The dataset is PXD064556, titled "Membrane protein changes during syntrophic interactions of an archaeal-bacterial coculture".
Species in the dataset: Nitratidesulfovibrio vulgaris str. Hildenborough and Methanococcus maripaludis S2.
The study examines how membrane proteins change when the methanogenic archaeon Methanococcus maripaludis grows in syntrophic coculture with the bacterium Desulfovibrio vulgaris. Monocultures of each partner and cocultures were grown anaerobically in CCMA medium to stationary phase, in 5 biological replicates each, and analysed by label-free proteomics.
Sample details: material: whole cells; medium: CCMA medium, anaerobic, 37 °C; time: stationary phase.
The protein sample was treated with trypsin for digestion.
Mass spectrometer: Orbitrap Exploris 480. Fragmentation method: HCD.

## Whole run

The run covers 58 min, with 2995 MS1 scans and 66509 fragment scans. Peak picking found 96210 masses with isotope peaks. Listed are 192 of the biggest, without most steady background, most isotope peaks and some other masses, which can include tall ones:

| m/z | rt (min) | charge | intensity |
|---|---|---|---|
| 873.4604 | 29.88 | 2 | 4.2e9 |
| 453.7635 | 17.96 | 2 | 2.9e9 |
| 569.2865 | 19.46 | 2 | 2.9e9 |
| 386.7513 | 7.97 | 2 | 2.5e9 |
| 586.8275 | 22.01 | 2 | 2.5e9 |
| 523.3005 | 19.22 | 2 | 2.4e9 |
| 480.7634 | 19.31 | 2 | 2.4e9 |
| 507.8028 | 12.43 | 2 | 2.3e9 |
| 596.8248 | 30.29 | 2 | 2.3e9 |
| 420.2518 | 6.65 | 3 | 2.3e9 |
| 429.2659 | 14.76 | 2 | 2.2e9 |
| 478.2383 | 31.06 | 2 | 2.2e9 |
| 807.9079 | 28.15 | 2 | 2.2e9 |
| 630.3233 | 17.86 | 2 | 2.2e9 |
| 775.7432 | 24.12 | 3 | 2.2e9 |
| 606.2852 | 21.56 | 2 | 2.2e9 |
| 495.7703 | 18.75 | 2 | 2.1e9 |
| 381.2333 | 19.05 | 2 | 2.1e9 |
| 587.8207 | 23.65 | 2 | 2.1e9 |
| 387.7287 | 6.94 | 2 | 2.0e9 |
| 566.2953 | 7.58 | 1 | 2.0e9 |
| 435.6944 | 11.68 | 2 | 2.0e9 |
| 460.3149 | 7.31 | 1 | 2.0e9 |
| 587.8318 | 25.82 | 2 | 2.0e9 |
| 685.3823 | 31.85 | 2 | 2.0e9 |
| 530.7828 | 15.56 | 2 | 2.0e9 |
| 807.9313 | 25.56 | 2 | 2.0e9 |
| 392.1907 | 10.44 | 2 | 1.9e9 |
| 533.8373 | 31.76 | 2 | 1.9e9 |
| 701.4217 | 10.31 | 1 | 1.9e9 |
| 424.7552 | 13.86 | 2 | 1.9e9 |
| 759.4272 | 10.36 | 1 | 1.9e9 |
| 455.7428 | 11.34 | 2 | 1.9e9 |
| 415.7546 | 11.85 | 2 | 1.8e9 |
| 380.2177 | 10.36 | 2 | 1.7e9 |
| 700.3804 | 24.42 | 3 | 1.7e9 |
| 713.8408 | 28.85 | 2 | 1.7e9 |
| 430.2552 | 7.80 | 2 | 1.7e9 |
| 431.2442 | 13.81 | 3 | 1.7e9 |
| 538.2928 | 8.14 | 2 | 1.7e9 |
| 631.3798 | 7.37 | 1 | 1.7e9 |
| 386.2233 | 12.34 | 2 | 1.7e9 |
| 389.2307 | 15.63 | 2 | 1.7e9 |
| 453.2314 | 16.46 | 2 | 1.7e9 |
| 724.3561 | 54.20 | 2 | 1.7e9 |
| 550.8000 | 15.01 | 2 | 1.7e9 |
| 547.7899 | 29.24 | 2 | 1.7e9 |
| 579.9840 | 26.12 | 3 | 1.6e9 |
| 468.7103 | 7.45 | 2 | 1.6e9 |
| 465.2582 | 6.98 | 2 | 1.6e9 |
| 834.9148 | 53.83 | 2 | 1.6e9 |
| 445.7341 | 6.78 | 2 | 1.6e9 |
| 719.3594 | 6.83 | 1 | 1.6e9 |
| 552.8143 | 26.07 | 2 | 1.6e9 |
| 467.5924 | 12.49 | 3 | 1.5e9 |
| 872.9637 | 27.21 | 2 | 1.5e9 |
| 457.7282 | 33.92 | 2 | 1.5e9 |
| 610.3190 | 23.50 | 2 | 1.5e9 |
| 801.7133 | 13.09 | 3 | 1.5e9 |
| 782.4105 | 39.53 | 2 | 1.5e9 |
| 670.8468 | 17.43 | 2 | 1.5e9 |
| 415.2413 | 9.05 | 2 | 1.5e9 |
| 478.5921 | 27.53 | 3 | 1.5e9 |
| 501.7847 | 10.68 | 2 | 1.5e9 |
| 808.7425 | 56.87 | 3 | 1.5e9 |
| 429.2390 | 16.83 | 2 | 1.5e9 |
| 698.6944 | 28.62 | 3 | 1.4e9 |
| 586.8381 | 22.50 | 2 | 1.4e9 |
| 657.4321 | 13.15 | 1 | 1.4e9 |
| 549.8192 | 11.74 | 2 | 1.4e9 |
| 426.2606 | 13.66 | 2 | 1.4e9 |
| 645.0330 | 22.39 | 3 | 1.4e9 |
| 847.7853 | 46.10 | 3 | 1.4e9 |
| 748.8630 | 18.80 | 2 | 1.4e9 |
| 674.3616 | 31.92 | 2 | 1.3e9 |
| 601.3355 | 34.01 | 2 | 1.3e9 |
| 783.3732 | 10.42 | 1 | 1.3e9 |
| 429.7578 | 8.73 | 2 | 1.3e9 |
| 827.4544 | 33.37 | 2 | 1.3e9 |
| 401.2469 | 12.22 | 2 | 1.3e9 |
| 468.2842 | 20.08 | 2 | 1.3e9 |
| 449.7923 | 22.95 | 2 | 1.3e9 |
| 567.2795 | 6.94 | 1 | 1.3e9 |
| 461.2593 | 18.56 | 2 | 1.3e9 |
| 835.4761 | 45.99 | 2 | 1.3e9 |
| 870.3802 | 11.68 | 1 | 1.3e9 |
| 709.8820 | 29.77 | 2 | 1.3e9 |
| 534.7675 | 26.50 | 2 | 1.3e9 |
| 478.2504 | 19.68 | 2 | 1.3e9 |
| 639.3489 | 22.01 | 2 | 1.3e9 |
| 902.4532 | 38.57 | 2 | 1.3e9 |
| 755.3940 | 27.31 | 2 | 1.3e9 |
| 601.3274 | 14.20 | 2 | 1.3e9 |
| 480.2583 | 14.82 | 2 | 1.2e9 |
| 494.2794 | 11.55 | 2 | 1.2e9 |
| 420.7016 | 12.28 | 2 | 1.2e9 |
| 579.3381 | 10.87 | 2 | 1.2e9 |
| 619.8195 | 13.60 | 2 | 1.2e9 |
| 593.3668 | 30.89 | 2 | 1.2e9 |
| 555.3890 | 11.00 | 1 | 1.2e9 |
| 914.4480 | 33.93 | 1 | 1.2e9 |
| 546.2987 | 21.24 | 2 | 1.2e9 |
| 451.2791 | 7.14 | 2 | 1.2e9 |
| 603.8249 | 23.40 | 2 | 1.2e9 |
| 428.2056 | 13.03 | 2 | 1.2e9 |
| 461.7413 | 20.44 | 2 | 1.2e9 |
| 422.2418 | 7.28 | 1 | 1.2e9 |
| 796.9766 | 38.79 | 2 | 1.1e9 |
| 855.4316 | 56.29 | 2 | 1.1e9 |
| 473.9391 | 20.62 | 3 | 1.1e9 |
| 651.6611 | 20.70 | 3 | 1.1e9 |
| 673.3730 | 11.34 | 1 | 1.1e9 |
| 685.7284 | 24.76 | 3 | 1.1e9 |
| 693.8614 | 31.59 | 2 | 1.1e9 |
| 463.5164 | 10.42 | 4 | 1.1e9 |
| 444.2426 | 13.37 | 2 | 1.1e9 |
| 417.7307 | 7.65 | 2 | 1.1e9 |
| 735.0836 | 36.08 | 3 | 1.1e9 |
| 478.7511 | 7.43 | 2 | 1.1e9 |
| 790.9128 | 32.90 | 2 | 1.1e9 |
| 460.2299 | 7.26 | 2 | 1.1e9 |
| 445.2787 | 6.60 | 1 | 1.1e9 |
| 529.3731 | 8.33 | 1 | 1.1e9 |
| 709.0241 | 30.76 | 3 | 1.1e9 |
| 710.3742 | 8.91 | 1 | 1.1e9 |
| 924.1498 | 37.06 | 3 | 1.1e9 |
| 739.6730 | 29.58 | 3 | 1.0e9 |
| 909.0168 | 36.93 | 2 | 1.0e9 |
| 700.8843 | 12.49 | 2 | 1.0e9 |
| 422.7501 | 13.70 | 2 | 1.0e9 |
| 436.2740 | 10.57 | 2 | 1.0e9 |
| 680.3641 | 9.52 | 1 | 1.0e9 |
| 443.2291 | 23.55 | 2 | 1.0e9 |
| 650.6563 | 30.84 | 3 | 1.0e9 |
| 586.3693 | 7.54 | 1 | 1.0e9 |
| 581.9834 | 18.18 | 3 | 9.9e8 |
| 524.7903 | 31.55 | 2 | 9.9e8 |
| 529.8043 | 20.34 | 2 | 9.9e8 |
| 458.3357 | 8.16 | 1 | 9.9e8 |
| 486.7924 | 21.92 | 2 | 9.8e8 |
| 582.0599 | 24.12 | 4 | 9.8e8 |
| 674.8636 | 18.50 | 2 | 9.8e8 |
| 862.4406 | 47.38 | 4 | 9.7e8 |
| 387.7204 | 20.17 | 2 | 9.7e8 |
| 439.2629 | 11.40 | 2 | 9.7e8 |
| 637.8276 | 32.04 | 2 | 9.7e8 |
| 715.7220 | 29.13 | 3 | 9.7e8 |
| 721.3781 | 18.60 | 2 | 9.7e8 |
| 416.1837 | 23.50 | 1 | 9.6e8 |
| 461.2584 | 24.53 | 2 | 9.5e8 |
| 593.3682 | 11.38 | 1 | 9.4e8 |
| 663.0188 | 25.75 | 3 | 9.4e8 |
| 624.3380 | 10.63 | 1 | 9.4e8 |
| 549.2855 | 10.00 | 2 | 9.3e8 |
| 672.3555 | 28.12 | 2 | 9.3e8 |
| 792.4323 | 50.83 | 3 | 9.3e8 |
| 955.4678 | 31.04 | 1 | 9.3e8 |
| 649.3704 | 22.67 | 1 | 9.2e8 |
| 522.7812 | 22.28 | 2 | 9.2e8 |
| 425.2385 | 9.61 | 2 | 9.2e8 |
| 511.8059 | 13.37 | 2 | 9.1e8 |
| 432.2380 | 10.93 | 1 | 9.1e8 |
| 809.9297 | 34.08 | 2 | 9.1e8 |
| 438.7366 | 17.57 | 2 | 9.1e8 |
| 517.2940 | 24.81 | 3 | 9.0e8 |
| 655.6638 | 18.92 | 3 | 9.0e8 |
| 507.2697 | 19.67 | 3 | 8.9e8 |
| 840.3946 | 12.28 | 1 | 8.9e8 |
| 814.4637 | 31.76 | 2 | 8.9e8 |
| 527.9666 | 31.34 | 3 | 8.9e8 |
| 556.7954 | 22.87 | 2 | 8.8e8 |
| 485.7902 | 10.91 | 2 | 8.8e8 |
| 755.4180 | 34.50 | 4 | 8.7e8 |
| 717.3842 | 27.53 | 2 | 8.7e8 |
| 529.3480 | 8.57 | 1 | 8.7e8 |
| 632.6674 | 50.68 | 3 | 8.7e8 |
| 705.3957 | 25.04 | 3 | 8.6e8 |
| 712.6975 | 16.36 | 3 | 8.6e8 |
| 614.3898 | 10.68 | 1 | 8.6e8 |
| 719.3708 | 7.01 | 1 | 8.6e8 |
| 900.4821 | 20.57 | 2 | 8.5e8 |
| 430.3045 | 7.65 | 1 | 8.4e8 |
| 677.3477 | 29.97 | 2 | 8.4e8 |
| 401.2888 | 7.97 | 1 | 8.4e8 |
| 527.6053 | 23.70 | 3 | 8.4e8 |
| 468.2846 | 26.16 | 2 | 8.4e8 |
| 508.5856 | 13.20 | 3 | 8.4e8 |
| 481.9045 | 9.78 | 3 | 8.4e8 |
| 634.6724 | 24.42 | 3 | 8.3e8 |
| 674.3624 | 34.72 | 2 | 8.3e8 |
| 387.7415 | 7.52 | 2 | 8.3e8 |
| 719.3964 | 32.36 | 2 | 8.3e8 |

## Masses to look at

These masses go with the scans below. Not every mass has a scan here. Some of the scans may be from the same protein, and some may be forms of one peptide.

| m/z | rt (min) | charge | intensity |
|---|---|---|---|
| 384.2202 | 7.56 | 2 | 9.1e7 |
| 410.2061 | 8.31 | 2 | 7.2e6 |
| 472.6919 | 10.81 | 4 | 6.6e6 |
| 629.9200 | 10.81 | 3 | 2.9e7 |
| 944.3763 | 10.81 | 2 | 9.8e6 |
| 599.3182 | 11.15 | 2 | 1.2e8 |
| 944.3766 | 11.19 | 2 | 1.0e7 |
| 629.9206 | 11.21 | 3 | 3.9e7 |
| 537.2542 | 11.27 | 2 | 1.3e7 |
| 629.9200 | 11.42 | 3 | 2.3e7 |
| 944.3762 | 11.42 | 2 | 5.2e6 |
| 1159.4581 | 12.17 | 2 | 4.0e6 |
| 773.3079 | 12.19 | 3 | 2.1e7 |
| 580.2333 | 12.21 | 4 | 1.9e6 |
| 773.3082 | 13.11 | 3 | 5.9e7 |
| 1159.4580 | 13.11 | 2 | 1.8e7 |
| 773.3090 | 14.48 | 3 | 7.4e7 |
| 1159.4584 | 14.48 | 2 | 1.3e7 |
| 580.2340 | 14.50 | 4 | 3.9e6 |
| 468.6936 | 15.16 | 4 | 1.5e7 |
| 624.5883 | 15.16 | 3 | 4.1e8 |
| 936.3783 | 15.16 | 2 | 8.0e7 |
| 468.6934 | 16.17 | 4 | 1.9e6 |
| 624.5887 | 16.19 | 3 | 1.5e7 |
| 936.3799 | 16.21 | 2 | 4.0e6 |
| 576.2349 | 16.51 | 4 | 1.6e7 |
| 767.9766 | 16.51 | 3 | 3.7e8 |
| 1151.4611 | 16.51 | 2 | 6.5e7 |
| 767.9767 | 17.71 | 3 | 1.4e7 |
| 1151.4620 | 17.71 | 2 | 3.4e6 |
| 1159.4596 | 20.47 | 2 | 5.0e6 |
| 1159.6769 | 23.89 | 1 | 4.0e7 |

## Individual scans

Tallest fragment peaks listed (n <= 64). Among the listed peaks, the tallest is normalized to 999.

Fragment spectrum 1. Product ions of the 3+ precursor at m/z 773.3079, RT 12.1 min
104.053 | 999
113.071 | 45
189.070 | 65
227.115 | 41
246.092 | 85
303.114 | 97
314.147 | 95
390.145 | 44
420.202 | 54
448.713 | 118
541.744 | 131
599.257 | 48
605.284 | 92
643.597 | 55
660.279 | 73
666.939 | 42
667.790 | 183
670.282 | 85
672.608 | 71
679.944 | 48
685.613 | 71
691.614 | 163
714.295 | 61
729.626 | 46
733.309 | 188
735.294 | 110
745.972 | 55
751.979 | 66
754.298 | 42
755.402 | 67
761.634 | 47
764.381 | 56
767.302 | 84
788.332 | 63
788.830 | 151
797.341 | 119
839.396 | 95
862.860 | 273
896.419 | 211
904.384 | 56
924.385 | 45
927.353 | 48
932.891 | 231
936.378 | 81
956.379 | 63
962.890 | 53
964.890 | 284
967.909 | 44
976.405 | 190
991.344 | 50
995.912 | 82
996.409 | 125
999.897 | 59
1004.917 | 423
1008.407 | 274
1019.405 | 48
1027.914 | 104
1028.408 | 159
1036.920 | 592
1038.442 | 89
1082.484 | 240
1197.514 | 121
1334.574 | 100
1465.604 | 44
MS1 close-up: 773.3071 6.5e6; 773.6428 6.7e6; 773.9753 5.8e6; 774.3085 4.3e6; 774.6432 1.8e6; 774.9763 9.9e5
Best match: GGMGSGM(ox)MQMHDGEGPHRGQNM, probability 95%
Identified fragments: immonium M 104.053, y_19++ 1036.920, y_19-CH4SO++ 1004.917, y_17++ 964.890, y_18++ 1008.407, y_15++ 862.860, y_10 1082.484, y_17-CH4SO++ 932.891, y_8 896.419, y_18-CH4SO++ 976.405, y_13++ 733.309, y_12++ 667.790, y_19+++ 691.614, y_19-NH3++ 1028.408, y_14-NH3++ 788.830, y_10++ 541.744, y_11 1197.514, y_14++ 797.341, y_8++ 448.713, y_20+++ 735.294, b_20++ 1027.914, y_12 1334.574, b_4 303.114, y_7 839.396, y_5 605.284, b_3 246.092, p-H2O+++ 767.302, y_16++ 936.378, p-CH4SO+++ 751.979, int(GM) 189.070, y_14-H2O++ 788.332, y_17-NH3++ 956.379, y_18-NH3++ 999.897, y_16-CH4SO++ 904.384, y_7++ 420.202, y_11++ 599.257, b_20-NH3++ 1019.405, y_13 1465.604, b_5 390.145, y_21+++ 754.298

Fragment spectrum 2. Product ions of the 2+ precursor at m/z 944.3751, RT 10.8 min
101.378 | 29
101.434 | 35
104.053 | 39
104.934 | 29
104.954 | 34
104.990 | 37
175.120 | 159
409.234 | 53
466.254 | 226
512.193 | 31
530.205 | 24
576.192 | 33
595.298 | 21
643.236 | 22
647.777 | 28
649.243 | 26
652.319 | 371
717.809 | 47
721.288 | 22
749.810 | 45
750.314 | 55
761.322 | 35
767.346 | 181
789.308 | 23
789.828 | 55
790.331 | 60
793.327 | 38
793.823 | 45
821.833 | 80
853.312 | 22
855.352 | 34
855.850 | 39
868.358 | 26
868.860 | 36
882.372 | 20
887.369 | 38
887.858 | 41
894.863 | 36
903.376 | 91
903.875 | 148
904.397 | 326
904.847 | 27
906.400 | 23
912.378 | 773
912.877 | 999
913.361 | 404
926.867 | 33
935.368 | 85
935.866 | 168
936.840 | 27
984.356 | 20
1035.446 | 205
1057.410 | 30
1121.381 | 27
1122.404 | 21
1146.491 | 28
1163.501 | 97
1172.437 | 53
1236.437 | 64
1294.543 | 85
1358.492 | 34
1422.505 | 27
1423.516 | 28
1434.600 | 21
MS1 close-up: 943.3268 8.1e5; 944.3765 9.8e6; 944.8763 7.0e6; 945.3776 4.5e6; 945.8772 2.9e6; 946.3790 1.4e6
Against scan 1, this peptide measures about 430.17 Da lighter. Shifted by that mass: scan 1's y_5 to 175.120 (y_1 here), y_7 to 409.234 (y_3 here), y_8 to 466.254 (y_4 here), y_10 to 652.319 (y_6 here), y_11 to 767.346 (y_7 here).
Best match: GGMGSGM(ox)MQMHDGEGPHR, probability 99%
Identified fragments: p-CH4SO++ isotope 912.877, p-CH4SO++ 912.378, y_6 652.319, y_8 904.397, y_4 466.254, y_9 1035.446, y_7 767.346, p-NH3++ 935.866, y_1 175.120, y_10 1163.501, p-H2O++ 935.368, y_11 1294.543, y_15++ 821.833, b_12 1236.437, y_7-NH3 750.314, b_12-CH4SO 1172.437, y_3 409.234, y_13-CH4SO++ 717.809, y_13++ 749.810, y_14++ isotope 793.823, immonium M 104.053, y_14++ 793.327, y_8-NH3 887.369, y_14-CH4SO++ 761.322, b_14-CH4SO 1358.492, b_7-H2O 576.192, int(QMHD) 512.193, b_11-CH4SO 1057.410, y_10-NH3 1146.491, b_14 isotope 1423.516, y_11++ 647.777, b_14 1422.505, b_11 1121.381, b_7-CH4SO 530.205, b_9-CH4SO 789.308, y_12++ 721.288, b_9 853.312, y_13-CH4SO 1434.600, y_5 595.298, b_10 984.356

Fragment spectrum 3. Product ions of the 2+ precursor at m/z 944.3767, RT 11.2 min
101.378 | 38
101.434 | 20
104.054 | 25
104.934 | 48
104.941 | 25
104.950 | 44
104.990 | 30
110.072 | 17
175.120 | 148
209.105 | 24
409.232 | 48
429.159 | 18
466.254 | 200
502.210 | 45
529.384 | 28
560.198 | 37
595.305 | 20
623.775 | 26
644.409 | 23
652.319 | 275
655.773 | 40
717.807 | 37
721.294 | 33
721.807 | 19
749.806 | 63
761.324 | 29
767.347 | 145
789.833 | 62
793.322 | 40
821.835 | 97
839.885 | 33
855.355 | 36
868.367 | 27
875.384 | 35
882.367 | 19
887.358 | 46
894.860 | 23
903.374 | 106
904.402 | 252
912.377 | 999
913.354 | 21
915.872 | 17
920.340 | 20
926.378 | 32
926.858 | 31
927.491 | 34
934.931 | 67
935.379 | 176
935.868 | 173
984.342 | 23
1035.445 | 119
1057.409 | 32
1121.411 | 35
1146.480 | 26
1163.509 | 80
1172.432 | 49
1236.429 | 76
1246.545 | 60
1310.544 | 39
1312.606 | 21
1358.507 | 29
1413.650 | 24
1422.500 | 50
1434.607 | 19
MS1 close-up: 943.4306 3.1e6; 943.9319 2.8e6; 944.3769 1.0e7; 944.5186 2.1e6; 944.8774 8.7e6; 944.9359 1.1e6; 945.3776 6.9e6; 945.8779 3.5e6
The same precursor as scan 2 and at about the same time. A modification may sit on another residue here, which would move the fragments between the two sites. Shared peaks include that scan's y_7, y_8, y_9, y_10, y_12++, y_13++, y_14++ and y_15++.
Best match: GGMGSGMM(ox)QMHDGEGPHR, probability 99%
Identified fragments: p-CH4SO++ 912.377, y_6 652.319, y_8 904.402, y_4 466.254, p-H2O++ 935.379, p-NH3++ 935.868, y_1 175.120, y_7 767.347, y_9 1035.445, y_15++ 821.835, y_10 1163.509, b_12 1236.429, y_13++ 749.806, y_15-CH4SO++ 789.833, y_11-CH4SO 1246.545, b_14 1422.500, b_12-CH4SO 1172.432, y_3 409.232, y_16++ 887.358, y_14++ 793.322, y_11++ 655.773, y_11 1310.544, b_7-H2O 560.198, y_13-CH4SO++ 717.807, y_16-CH4SO++ 855.355, b_11 1121.411, y_12++ 721.294, b_11-CH4SO 1057.409, b_14-CH4SO 1358.507, y_14-CH4SO++ 761.324, y_11-CH4SO++ 623.775, y_10-NH3 1146.480, immonium M 104.054, b_10 984.342, y_5 595.305, y_13-CH4SO 1434.607, b_6-H2O 429.159, immonium H 110.072, y_17++ 915.872

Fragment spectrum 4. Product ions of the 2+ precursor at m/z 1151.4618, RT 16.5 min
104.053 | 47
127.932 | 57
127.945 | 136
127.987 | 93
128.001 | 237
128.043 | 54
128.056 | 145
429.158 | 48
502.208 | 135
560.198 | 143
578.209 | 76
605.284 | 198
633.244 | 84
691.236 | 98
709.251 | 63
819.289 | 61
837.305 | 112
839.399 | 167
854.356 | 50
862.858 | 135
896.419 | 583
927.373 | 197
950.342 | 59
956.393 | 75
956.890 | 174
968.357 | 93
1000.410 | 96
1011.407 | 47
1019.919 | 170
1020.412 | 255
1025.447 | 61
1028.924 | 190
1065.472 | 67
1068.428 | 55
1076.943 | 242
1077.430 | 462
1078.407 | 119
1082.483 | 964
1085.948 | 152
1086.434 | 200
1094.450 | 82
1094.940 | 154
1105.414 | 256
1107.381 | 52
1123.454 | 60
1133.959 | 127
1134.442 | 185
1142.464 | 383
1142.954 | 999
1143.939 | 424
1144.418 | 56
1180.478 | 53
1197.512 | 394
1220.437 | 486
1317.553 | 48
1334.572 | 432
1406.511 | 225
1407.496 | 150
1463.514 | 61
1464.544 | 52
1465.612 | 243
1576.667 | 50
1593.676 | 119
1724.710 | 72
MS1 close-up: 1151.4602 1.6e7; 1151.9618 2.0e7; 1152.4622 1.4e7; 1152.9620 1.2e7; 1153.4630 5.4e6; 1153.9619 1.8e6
Against scan 1, the neutral mass is about 15.99 Da lighter. The peaks in common include scan 1's y_5, y_7, y_8, y_10, y_11, y_12, y_13 and y_15++. Moved by the same mass, divided by the ion's charge: scan 1's b_20++ to 1019.919, y_17++ to 956.890, y_18++ to 1000.410, y_19++ to 1028.924.
Best match: GGMGSGMMQMHDGEGPHRGQNM, probability 99%
Identified fragments: p-NH3++ 1142.954, y_10 1082.483, y_8 896.419, b_12 1220.437, y_12 1334.572, y_11 1197.512, p-H2O++ 1142.464, b_11 1105.414, y_19-NH3++ 1020.412, y_13 1465.612, b_21++ 1076.943, b_14 1406.511, y_5 605.284, b_18++ 927.373, y_19++ 1028.924, y_17++ 956.890, b_20++ 1019.919, y_7 839.399, b_7-H2O 560.198, y_15++ 862.858, y_14 1593.676, b_9 837.305, b_8-H2O 691.236, y_18++ 1000.410, b_10 968.357, y_20++ 1094.450, b_7 578.209, y_15 1724.710, y_10-NH3 1065.472, b_8 709.251, b_9-H2O 819.289, b_15 1463.514, b_10-H2O 950.342, b_21-NH3++ 1068.428, y_11-NH3 1180.478, y_15-NH3++ 854.356, b_6-H2O 429.158, y_12-NH3 1317.553, b_20-NH3++ 1011.407, immonium M 104.053

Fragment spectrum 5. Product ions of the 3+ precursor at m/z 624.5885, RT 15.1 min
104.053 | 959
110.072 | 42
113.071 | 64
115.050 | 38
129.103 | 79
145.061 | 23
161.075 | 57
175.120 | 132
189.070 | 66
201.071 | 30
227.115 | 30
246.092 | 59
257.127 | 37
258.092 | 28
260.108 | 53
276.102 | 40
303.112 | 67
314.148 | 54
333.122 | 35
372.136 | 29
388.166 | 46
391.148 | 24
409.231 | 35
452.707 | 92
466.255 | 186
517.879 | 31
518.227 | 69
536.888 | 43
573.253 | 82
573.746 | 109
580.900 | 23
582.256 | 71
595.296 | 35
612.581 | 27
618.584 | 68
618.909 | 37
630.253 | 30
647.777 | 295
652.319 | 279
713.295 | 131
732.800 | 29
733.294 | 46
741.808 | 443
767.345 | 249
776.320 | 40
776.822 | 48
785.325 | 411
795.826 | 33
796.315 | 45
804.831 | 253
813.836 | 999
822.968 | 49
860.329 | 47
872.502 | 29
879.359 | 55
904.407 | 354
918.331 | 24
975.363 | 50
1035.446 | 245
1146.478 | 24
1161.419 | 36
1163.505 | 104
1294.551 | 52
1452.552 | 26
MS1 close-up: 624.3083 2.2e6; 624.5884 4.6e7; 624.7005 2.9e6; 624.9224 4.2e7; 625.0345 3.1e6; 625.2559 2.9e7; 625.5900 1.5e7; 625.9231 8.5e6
Relative to scan 2, the neutral mass is about 15.99 Da lighter. Recurring here: scan 2's y_5, y_6, y_7, y_8, y_9, y_10, y_11 and y_11++. Shifted by that mass, divided by the ion's charge: that scan's y_12++ to 713.295, y_13++ to 741.808, y_14++ to 785.325, y_15++ to 813.836.
Best match: GGMGSGMMQMHDGEGPHR, probability 99%
Identified fragments: y_15++ 813.836, immonium M 104.053, y_13++ 741.808, y_14++ 785.325, y_8 904.407, y_11++ 647.777, y_6 652.319, y_15-H2O++ 804.831, y_7 767.345, y_9 1035.446, y_4 466.255, y_1 175.120, y_12++ 713.295, y_10-NH3++ 573.746, y_10 1163.505, y_8++ 452.707, y_10-H2O++ 573.253, y_10++ 582.256, y_9++ 518.227, p-H2O+++ 618.584, b_4 303.112, int(GM) 189.070, b_3 246.092, int(GM-CO) 161.075, y_16++ 879.359, int(MQ) 260.108, y_11 1294.551, y_14-H2O++ isotope 776.822, y_13-NH3++ 733.294, immonium H 110.072, int(MGS) 276.102, y_14-H2O++ 776.320, b_2 115.050, p-NH3+++ 618.909, int(GMGS) 333.122, y_5 595.296, y_3 409.231, y_13-H2O++ 732.800, b_5-H2O 372.136, int(MGS-H2O) 258.092, y_10-NH3 1146.478, int(MMQ) 391.148, int(GS) 145.061

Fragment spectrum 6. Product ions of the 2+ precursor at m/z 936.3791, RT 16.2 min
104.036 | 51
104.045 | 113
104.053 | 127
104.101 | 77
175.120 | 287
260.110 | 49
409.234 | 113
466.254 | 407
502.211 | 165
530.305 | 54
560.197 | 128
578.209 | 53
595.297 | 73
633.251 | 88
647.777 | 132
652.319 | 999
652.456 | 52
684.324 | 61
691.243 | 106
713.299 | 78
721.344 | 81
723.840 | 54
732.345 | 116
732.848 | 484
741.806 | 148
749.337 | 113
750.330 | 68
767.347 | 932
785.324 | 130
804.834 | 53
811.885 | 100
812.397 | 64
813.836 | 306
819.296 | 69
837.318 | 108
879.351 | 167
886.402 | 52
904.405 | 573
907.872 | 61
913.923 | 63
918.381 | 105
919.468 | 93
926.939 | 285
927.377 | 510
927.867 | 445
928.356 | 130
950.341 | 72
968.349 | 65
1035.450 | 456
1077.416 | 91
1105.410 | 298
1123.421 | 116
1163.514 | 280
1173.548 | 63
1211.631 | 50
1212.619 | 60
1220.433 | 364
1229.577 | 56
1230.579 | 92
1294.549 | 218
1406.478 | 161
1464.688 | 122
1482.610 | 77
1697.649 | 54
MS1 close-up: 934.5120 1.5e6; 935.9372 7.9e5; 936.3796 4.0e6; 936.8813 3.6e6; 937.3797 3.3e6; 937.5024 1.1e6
Same neutral mass as scan 5, in a different charge state. Shared peaks include scan 5's y_10, y_11, y_11++, y_12++, y_13++, y_14++, y_15++ and y_16++.
Best match: GGMGSGMMQMHDGEGPHR, probability 99%
Identified fragments: y_6 652.319, y_7 767.347, y_8 904.405, p-H2O++ 927.377, y_9 1035.450, p-NH3++ 927.867, y_4 466.254, b_12 1220.433, y_15++ 813.836, b_11 1105.410, y_1 175.120, y_10 1163.514, y_11 1294.549, y_16++ 879.351, y_13++ 741.806, y_11++ 647.777, y_14++ 785.324, b_7-H2O 560.197, immonium M 104.053, y_3 409.234, y_7-H2O 749.337, b_8-H2O 691.243, a_11 1077.416, y_12++ 713.299, y_13 1482.610, y_5 595.297, b_10-H2O 950.341, b_9-H2O 819.296, b_10 968.349, y_17++ 907.872, b_17 1697.649, y_15-H2O++ 804.834, b_7 578.209, y_8-H2O 886.402, int(MQ) 260.110

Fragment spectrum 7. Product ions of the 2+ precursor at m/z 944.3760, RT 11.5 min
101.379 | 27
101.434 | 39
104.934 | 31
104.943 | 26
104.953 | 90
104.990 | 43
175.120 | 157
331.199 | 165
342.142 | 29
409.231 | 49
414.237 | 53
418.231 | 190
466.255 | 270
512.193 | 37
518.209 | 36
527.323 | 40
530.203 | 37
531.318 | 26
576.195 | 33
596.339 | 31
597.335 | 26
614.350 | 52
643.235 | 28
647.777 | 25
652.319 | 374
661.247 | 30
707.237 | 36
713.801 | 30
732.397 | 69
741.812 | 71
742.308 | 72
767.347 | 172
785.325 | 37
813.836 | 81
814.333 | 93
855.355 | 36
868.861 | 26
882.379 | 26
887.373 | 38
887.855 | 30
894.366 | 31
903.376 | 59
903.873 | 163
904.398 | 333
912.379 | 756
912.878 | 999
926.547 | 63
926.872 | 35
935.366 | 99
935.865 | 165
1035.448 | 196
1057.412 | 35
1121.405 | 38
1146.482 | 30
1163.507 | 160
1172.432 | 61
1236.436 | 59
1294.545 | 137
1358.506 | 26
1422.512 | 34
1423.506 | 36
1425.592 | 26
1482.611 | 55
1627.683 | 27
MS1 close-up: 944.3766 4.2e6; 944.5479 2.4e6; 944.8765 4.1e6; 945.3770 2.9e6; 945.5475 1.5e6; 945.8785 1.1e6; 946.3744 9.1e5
Same precursor as scan 3 and at about the same time. A modification may sit on another residue here, which would move the fragments between the two sites. The peaks in common include that scan's y_1, y_3, y_4, y_6, y_7, y_8, y_9 and y_10.
Best match: GGM(ox)GSGMMQMHDGEGPHR, probability 99%
Identified fragments: p-CH4SO++ isotope 912.878, p-CH4SO++ 912.379, y_6 652.319, y_8 904.398, y_4 466.255, y_9 1035.448, y_7 767.347, p-NH3++ 935.865, y_10 1163.507, y_1 175.120, y_11 1294.545, p-H2O++ 935.366, y_15++ isotope 814.333, y_15++ 813.836, y_13++ isotope 742.308, y_13++ 741.812, b_12-CH4SO 1172.432, b_12 1236.436, y_13 1482.611, y_3 409.231, y_8-NH3 887.373, b_11 1121.405, int(QMHD) 512.193, y_14++ 785.325, b_7-CH4SO 530.203, b_8-H2O 707.237, b_11-CH4SO 1057.412, b_7-H2O 576.195, y_10-NH3 1146.482, b_8-CH4SO 661.247, b_5-CH4SO 342.142, y_12 1425.592, b_14-CH4SO 1358.506, y_11++ 647.777

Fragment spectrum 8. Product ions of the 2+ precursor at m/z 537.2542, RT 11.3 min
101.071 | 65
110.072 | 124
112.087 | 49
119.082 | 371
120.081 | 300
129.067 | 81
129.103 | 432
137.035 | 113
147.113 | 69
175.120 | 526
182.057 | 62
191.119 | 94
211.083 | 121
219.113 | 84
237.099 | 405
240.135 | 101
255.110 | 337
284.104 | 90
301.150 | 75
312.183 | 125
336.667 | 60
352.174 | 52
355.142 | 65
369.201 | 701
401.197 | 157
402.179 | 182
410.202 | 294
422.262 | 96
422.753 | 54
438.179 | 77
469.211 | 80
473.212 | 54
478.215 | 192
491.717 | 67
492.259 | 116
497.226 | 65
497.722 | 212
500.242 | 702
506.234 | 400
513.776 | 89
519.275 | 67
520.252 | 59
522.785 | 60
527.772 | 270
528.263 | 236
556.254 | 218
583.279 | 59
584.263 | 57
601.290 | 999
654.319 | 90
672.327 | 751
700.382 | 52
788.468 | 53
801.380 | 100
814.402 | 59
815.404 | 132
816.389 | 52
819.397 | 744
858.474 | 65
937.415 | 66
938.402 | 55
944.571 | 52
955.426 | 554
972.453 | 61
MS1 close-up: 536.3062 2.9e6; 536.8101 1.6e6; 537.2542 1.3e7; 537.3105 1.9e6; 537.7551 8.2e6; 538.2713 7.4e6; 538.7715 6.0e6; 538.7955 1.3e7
Best match: TH(ox)FATMGHR, probability 90%
Identified fragments: y_5 601.290, y_6 672.327, y_7 819.397, y_4 500.242, y_3 369.201, y_8-NH3 955.426, y_1 175.120, b_2-H2O 237.099, b_2 255.110, immonium F 120.081, y_7++ 410.202, b_5-H2O 556.254, y_8-NH3++ 478.215, b_3 402.179, y_7-H2O++ 401.197, y_2 312.183, immonium H 110.072, y_7-H2O 801.380, int(FA-CO) 191.119, y_6-H2O 654.319, int(FA) 219.113, y_5++ 301.150, y_8 972.453, y_6++ 336.667, y_5-H2O 583.279, y_5-NH3 584.263, b_4 473.212, y_3-NH3 352.174, immonium R-NH3 112.087

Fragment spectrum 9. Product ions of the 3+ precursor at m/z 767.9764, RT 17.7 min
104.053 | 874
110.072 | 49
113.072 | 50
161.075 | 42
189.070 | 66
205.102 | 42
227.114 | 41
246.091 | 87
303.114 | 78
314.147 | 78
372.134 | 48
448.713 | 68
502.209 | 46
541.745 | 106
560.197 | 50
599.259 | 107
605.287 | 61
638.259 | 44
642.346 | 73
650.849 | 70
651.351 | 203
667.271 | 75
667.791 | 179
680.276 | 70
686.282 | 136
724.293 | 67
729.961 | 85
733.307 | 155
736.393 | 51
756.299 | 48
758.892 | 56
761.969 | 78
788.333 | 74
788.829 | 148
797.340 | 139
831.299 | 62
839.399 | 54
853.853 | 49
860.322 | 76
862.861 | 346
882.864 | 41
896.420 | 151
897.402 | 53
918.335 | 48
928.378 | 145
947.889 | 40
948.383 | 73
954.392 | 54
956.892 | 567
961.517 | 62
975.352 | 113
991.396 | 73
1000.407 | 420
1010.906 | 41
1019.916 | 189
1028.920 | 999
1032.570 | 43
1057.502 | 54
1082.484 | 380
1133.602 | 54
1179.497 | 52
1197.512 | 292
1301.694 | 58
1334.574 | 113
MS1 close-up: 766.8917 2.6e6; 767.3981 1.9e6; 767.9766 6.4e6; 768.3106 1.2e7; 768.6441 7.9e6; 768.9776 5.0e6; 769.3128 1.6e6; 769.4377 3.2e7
The same neutral mass as scan 4, in a different charge state. Shared peaks include that scan's y_8, y_10, y_11, y_12, y_15++, y_17++, y_18++ and y_19++.
Best match: GGMGSGMMQMHDGEGPHRGQNM, probability 99%
Identified fragments: y_19++ 1028.920, immonium M 104.053, y_17++ 956.892, y_18++ 1000.407, y_10 1082.484, y_15++ 862.861, y_11 1197.512, b_20++ 1019.916, y_12++ 667.791, y_13++ 733.307, y_8 896.420, y_14-NH3++ 788.829, y_16++ 928.378, y_14++ 797.340, y_19+++ 686.282, y_12 1334.574, y_11++ 599.259, y_10++ 541.745, b_3 246.091, y_20+++ 729.961, p-H2O+++ 761.969, b_4 303.114, y_14-H2O++ 788.333, y_18-H2O++ 991.396, y_17-NH3++ 948.383, y_8++ 448.713, int(GM) 189.070, y_5 605.287, y_7 839.399, y_11-H2O 1179.497, b_7-H2O 560.197, y_15-H2O++ 853.853, immonium H 110.072, b_5-H2O 372.134, int(GM-CO) 161.075, b_20-H2O++ 1010.906, y_17-H2O++ 947.889

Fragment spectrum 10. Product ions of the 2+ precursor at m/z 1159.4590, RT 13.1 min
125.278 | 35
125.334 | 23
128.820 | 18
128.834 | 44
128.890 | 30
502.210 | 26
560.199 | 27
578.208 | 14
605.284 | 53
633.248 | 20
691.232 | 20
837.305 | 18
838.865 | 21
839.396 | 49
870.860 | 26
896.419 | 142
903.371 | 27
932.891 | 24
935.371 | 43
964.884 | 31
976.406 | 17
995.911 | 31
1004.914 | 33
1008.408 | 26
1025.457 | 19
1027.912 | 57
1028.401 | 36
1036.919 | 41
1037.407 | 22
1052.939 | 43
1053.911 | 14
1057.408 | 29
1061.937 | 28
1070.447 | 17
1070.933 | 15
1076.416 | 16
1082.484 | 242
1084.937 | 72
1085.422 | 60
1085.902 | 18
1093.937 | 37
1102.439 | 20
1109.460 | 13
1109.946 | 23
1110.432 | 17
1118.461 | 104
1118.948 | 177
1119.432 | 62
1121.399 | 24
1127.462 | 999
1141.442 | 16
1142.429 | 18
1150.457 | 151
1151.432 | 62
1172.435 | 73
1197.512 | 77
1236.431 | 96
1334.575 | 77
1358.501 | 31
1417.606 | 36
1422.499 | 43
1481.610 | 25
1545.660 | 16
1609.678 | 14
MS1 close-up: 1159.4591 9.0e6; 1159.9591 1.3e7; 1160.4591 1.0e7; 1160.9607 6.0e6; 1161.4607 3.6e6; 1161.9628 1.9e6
Same neutral mass as scan 1, in a different charge state. A modification may sit on another residue here, which would move the fragments between the two sites. The peaks in common include scan 1's y_7, y_8, y_10, y_11, y_12, y_17++, y_18++ and y_19++.
Best match: GGMGSGMMQM(ox)HDGEGPHRGQNM, probability 99%
Identified fragments: p-CH4SO++ 1127.462, y_10 1082.484, p-H2O++ 1150.457, y_8 896.419, b_12 1236.431, y_11 1197.512, y_12 1334.575, b_12-CH4SO 1172.435, b_21++ 1084.937, b_20++ 1027.912, y_5 605.284, y_7 839.396, b_18++ 935.371, b_14 1422.499, y_19++ 1036.919, y_20-NH3++ 1093.937, y_19-NH3++ 1028.401, y_13-CH4SO 1417.606, y_19-CH4SO++ 1004.914, b_14-CH4SO 1358.501, y_17++ 964.884, b_11-CH4SO 1057.408, b_7-H2O 560.199, y_18++ 1008.408, y_15++ 870.860, y_13 1481.610, y_17-CH4SO++ 932.891, b_11 1121.399, y_20++ 1102.439, b_8-H2O 691.232, y_9 1025.457, b_9 837.305, y_18-CH4SO++ 976.406, b_21-NH3++ 1076.416, y_14-CH4SO 1545.660, b_7 578.208, y_14 1609.678

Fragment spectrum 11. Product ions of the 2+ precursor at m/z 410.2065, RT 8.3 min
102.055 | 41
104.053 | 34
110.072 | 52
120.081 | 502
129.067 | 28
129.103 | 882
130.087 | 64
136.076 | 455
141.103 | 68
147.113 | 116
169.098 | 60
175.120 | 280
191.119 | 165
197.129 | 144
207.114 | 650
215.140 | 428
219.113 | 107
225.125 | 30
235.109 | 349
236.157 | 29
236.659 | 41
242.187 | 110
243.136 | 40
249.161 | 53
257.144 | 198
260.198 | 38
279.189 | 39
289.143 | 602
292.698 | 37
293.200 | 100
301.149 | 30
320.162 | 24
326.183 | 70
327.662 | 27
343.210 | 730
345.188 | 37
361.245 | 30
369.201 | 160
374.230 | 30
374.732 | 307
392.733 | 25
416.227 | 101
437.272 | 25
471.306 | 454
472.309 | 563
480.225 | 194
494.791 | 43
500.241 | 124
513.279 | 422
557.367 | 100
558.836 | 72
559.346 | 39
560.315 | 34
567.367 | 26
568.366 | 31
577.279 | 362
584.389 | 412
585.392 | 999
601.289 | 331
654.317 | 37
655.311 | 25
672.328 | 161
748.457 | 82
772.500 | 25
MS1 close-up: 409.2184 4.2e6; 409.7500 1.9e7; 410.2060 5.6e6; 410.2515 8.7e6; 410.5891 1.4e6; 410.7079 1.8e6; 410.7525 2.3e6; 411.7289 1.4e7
Relative to scan 8, the neutral mass is about 254.10 Da lighter. The peaks in common include that scan's y_1, y_3, y_4, y_5, y_5++ and y_6. Moved by the same mass: scan 8's b_4 to 219.113 (b_2 here).
Best match: FATMGHR, probability 80%
Identified fragments: immonium F 120.081, y_5 601.289, y_1 175.120, a_2 191.119, y_6 672.328, y_3 369.201, y_4 500.241, b_2 219.113, immonium H 110.072, y_6-H2O 654.317, immonium M 104.053, y_5++ 301.149, y_6-H2O++ 327.662, b_3 320.162

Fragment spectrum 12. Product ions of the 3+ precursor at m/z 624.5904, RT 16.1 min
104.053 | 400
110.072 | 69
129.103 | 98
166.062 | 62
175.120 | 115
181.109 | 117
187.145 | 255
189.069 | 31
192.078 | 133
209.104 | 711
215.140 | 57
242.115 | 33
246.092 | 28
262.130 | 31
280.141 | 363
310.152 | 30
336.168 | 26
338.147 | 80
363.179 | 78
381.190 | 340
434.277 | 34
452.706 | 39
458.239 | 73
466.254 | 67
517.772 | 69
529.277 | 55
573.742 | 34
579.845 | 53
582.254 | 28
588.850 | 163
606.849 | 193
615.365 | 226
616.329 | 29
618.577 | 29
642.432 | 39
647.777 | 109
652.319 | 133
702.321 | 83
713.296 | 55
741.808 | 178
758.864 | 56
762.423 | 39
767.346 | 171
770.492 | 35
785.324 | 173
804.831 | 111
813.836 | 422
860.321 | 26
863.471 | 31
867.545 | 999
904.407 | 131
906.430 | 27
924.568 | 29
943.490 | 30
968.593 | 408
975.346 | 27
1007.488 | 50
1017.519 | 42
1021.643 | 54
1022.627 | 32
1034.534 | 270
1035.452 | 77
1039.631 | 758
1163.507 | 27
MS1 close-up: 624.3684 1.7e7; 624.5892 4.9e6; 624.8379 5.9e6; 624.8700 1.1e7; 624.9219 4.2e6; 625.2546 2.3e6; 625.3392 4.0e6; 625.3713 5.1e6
The same precursor as scan 5. Shared peaks include that scan's y_9, y_10, y_10++, y_11++, y_12++, y_13++, y_14++ and y_15++.
Best match: GGMGSGMMQMHDGEGPHR, probability 99%
Identified fragments: y_15++ 813.836, immonium M 104.053, y_13++ 741.808, y_14++ 785.324, y_7 767.346, y_6 652.319, y_8 904.407, y_1 175.120, y_15-H2O++ 804.831, y_11++ 647.777, y_9 1035.452, immonium H 110.072, y_4 466.254, y_12++ 713.296, y_8++ 452.706, y_10-NH3++ 573.742, y_10++ 582.254, b_3 246.092, y_10 1163.507
Probably co-isolated: AHATPQGVVVLR (2+), giving b_2 209.104, b_3 280.141, b_4 381.190, y_6 642.432, y_7 770.492, y_8 867.545, y_9 968.593, y_10 1039.631

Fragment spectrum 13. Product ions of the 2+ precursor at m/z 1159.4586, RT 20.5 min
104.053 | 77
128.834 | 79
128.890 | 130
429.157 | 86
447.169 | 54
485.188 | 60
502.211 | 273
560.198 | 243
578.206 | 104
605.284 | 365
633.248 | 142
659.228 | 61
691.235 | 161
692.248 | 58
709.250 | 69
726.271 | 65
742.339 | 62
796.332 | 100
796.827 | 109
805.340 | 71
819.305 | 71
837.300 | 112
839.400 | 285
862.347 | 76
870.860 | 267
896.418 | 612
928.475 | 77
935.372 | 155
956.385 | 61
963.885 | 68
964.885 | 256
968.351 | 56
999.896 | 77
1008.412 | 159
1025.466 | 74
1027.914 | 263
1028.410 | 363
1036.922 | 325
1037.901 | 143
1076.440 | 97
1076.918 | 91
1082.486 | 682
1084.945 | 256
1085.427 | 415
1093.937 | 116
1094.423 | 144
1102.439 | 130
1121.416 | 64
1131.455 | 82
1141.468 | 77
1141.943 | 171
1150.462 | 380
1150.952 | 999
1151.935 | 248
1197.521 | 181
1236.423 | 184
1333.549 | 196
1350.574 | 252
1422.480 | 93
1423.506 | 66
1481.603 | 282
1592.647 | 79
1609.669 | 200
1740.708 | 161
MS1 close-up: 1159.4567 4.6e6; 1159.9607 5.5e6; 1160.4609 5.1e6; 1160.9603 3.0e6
The same neutral mass as scan 1, in a different charge state, but 8 min later. A modification may sit on another residue here, which would move the fragments between the two sites. Recurring here: scan 1's y_5, y_7, y_8, y_10, y_11, y_17++, y_18++ and y_19++.
Best match: GGMGSGMMQMH(ox)DGEGPHRGQNM, probability 60% / GGMGSGMMQM(ox)HDGEGPHRGQNM, probability 35%
The peaks do not settle the modification site.
Identified fragments, assuming the first: p-NH3++ 1150.952, y_10 1082.486, y_8 896.418, p-H2O++ 1150.462, y_5 605.284, y_19-NH3++ 1028.410, y_19++ 1036.922, y_7 839.400, y_13 1481.603, y_15++ 870.860, b_20++ 1027.914, y_17++ 964.885, b_21++ 1084.945, y_12 1350.574, b_7-H2O 560.198, y_14 1609.669, y_12-NH3 1333.549, b_12 1236.423, y_11 1197.521, y_15 1740.708, b_8-H2O 691.235, y_18++ 1008.412, b_18++ 935.372, y_20++ 1102.439, y_20-NH3++ 1093.937, b_9 837.300, y_14-NH3++ 796.827, b_7 578.206, y_14-H2O++ 796.332, b_21-NH3++ 1076.440, b_14 1422.480, b_6-H2O 429.157, y_14-NH3 1592.647, y_18-NH3++ 999.896, immonium M 104.053, y_15-NH3++ 862.347, y_9 1025.466, b_9-H2O 819.305, y_14++ 805.340, b_8 709.250, b_19++ 963.885, b_11 1121.416, y_6 742.339, y_17-NH3++ 956.385, b_10 968.351, b_6 447.169

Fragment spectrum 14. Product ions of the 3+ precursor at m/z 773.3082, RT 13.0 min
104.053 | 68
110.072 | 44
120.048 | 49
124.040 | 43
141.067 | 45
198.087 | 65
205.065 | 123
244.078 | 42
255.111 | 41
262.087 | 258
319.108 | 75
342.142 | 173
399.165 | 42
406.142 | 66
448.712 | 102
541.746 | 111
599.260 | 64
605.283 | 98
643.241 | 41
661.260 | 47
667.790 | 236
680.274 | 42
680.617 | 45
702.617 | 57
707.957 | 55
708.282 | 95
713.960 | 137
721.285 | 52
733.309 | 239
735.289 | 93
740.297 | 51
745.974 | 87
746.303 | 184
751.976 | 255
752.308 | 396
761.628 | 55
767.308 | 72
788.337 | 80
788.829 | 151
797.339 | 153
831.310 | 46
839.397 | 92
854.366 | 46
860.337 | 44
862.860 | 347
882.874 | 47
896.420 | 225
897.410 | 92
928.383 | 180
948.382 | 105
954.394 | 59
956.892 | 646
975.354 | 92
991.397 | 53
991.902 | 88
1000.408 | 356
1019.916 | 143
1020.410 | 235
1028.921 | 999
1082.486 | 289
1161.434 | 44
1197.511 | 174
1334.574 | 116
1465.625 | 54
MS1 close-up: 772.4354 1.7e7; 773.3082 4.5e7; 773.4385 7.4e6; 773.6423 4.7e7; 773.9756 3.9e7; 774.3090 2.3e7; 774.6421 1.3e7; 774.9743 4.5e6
Same neutral mass as scan 10, at another charge and at about the same time. A modification may sit on another residue here, which would move the fragments between the two sites. Recurring here: scan 10's y_5, y_7, y_8, y_10, y_11 and y_12.
Best match: GGM(ox)GSGMMQMHDGEGPHRGQNM, probability 99%
Identified fragments: y_19++ 1028.921, y_17++ 956.892, p-CH4SO+++ isotope 752.308, y_18++ 1000.408, y_15++ 862.860, y_10 1082.486, b_3 262.087, p-CH4SO+++ 751.976, y_13++ 733.309, y_12++ 667.790, y_19-NH3++ 1020.410, y_8 896.420, y_16++ 928.383, y_11 1197.511, b_5-CH4SO 342.142, y_14++ 797.339, y_14-NH3++ 788.829, y_19-H2O++ 1019.916, int(GM(ox)) 205.065, y_12 1334.574, y_10++ 541.746, y_17-NH3++ 948.382, y_8++ 448.712, y_5 605.283, y_20+++ 735.289, y_7 839.397, y_18-NH3++ 991.902, y_14-H2O++ 788.337, b_4 319.108, p-H2O+++ 767.308, immonium M 104.053, b_5 406.142, b_3-CH4SO 198.087, y_11++ 599.260, y_13 1465.625, y_18-H2O++ 991.397, immonium H 110.072, b_3-H2O 244.078, b_6-CH4SO 399.165, b_4-CH4SO 255.111

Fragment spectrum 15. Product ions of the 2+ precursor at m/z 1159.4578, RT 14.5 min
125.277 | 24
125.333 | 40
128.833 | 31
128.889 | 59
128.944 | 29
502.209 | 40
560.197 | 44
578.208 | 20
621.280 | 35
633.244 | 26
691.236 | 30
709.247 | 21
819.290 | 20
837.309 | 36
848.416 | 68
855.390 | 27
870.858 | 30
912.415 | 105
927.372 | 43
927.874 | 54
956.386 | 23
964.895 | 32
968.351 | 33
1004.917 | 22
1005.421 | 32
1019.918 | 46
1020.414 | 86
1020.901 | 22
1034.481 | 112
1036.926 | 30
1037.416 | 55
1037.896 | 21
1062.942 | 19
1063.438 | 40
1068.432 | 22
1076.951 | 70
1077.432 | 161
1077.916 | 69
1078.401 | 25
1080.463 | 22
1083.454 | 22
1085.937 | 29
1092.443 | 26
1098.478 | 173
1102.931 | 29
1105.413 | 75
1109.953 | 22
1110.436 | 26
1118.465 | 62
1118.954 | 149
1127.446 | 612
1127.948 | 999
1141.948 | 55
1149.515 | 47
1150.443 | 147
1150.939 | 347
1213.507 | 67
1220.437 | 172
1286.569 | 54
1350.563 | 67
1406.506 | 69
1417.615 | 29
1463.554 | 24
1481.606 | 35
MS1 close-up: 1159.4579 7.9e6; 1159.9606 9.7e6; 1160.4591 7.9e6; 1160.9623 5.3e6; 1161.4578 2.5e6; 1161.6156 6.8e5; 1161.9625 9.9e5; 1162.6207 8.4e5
The same precursor as scan 10. A modification may sit on another residue here, which would move the fragments between the two sites. Shared peaks include scan 10's b_7, b_9, y_13, y_15++, y_17++ and y_19++.
Best match: GGMGSGMMQMHDGEGPHRGQNM(ox), probability 99%
Identified fragments: p-NH3++ 1150.939, y_10 1098.478, b_12 1220.437, p-H2O++ 1150.443, y_10-CH4SO 1034.481, y_8 912.415, b_20++ isotope 1020.414, b_11 1105.413, b_14 1406.506, y_8-CH4SO 848.416, y_12 1350.563, y_11 1213.507, y_16-NH3++ 927.874, y_12-CH4SO 1286.569, y_11-CH4SO 1149.515, b_20++ 1019.918, b_7-H2O 560.197, b_18++ 927.372, b_9 837.309, y_5 621.280, y_13 1481.606, b_10 968.351, y_17++ 964.895, y_19-CH4SO++ isotope 1005.421, b_8-H2O 691.236, y_15++ 870.858, y_19++ 1036.926, y_13-CH4SO 1417.615, y_7 855.390, y_17-NH3++ 956.386, b_21-NH3++ 1068.432, y_10-H2O 1080.463, y_19-CH4SO++ 1004.917, b_8 709.247, b_7 578.208, b_9-H2O 819.290

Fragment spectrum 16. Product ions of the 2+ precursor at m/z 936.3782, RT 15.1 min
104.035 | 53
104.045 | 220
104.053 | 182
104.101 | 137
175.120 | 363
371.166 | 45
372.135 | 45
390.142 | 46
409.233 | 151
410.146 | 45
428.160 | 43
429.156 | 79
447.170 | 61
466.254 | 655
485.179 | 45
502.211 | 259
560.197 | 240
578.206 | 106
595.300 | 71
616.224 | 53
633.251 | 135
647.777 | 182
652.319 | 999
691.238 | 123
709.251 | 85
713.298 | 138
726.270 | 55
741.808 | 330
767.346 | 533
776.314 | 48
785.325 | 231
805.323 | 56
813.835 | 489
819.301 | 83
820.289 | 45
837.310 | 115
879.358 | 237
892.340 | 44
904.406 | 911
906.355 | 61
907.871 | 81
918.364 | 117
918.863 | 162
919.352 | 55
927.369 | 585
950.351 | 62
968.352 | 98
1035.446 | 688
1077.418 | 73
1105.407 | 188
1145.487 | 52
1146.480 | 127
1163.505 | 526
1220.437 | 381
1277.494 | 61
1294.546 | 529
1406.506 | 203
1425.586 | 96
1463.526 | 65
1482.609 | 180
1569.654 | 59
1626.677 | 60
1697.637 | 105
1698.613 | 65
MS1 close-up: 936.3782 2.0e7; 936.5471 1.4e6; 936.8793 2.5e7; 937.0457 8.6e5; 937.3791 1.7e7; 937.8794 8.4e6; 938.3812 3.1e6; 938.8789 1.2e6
The same precursor as scan 6. Shared peaks include that scan's y_11++, y_12++, y_13, y_13++, y_14++, y_15++, y_16++ and y_17++.
Best match: GGMGSGMMQMHDGEGPHR, probability 99%
Identified fragments: y_6 652.319, y_8 904.406, y_9 1035.446, y_4 466.254, p-H2O++ 927.369, y_7 767.346, y_11 1294.546, y_10 1163.505, y_15++ 813.835, b_12 1220.437, y_1 175.120, y_13++ 741.808, b_7-H2O 560.197, y_16++ 879.358, y_14++ 785.325, b_14 1406.506, b_11 1105.407, immonium M 104.053, y_11++ 647.777, y_13 1482.609, y_3 409.233, y_12++ 713.298, y_10-NH3 1146.480, b_8-H2O 691.238, b_9 837.310, b_7 578.206, b_17 1697.637, b_10 968.352, y_12 1425.586, b_8 709.251, b_9-H2O 819.301, y_17++ 907.871, b_6-H2O 429.156, a_11 1077.418, y_5 595.300, b_15 1463.526, b_6 447.170, y_15 1626.677, y_14 1569.654, y_15-NH3++ 805.323, y_10-H2O 1145.487, y_14-H2O++ 776.314, b_5 390.142, b_5-H2O 372.135, b_9-NH3 820.289

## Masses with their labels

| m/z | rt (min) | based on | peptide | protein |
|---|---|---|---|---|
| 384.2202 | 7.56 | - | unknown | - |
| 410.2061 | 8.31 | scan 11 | FATMGHR (uncertain) | DVU_3384, if the peptide is right |
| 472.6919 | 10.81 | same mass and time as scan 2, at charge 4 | GGMGSGM(ox)MQMHDGEGPHR | DVU_3384 |
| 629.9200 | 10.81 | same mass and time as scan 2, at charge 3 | GGMGSGM(ox)MQMHDGEGPHR | DVU_3384 |
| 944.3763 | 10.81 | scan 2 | GGMGSGM(ox)MQMHDGEGPHR | DVU_3384 |
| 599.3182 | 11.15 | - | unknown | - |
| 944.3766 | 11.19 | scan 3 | GGMGSGMM(ox)QMHDGEGPHR | DVU_3384 |
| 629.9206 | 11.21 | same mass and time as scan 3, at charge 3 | GGMGSGMM(ox)QMHDGEGPHR | DVU_3384 |
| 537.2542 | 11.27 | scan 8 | TH(ox)FATMGHR | DVU_3384 |
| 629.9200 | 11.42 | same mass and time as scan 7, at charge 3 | GGM(ox)GSGMMQMHDGEGPHR | DVU_3384 |
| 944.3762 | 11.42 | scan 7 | GGM(ox)GSGMMQMHDGEGPHR | DVU_3384 |
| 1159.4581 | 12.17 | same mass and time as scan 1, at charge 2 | GGMGSGM(ox)MQMHDGEGPHRGQNM | DVU_3384 |
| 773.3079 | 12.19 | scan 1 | GGMGSGM(ox)MQMHDGEGPHRGQNM | DVU_3384 |
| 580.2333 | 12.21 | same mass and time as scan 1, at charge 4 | GGMGSGM(ox)MQMHDGEGPHRGQNM | DVU_3384 |
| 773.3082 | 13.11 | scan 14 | GGM(ox)GSGMMQMHDGEGPHRGQNM | DVU_3384 |
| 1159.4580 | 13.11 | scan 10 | GGMGSGMMQM(ox)HDGEGPHRGQNM | DVU_3384 |
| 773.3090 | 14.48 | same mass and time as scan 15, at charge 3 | GGMGSGMMQMHDGEGPHRGQNM(ox) | DVU_3384 |
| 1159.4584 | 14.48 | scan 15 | GGMGSGMMQMHDGEGPHRGQNM(ox) | DVU_3384 |
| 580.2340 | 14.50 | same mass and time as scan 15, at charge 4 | GGMGSGMMQMHDGEGPHRGQNM(ox) | DVU_3384 |
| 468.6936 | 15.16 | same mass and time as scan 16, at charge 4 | GGMGSGMMQMHDGEGPHR | DVU_3384 |
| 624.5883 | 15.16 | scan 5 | GGMGSGMMQMHDGEGPHR | DVU_3384 |
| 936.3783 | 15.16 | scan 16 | GGMGSGMMQMHDGEGPHR | DVU_3384 |
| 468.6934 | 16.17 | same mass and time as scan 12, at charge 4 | GGMGSGMMQMHDGEGPHR | DVU_3384 |
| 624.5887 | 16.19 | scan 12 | GGMGSGMMQMHDGEGPHR | DVU_3384 |
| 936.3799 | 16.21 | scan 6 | GGMGSGMMQMHDGEGPHR | DVU_3384 |
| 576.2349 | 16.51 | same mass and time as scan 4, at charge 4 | GGMGSGMMQMHDGEGPHRGQNM | DVU_3384 |
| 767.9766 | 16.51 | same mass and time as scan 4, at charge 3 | GGMGSGMMQMHDGEGPHRGQNM | DVU_3384 |
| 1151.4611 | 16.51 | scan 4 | GGMGSGMMQMHDGEGPHRGQNM | DVU_3384 |
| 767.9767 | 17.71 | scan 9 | GGMGSGMMQMHDGEGPHRGQNM | DVU_3384 |
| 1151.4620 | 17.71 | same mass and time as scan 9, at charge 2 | GGMGSGMMQMHDGEGPHRGQNM | DVU_3384 |
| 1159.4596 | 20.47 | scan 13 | GGMGSGMMQMH(ox)DGEGPHRGQNM (site uncertain) | DVU_3384 |
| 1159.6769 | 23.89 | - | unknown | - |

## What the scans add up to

- Scans 1, 2, 3, 4, 5, 6, 7, 8, 9, 10, 12, 13, 14, 15 and 16: 3 peptides of Zinc resistance-associated protein homolog (DVU_3384, Q725P0, Nitratidesulfovibrio vulgaris). These scans cover residues 128-136 and 152-173 of its 173 residues. Scan 11 may belong here too.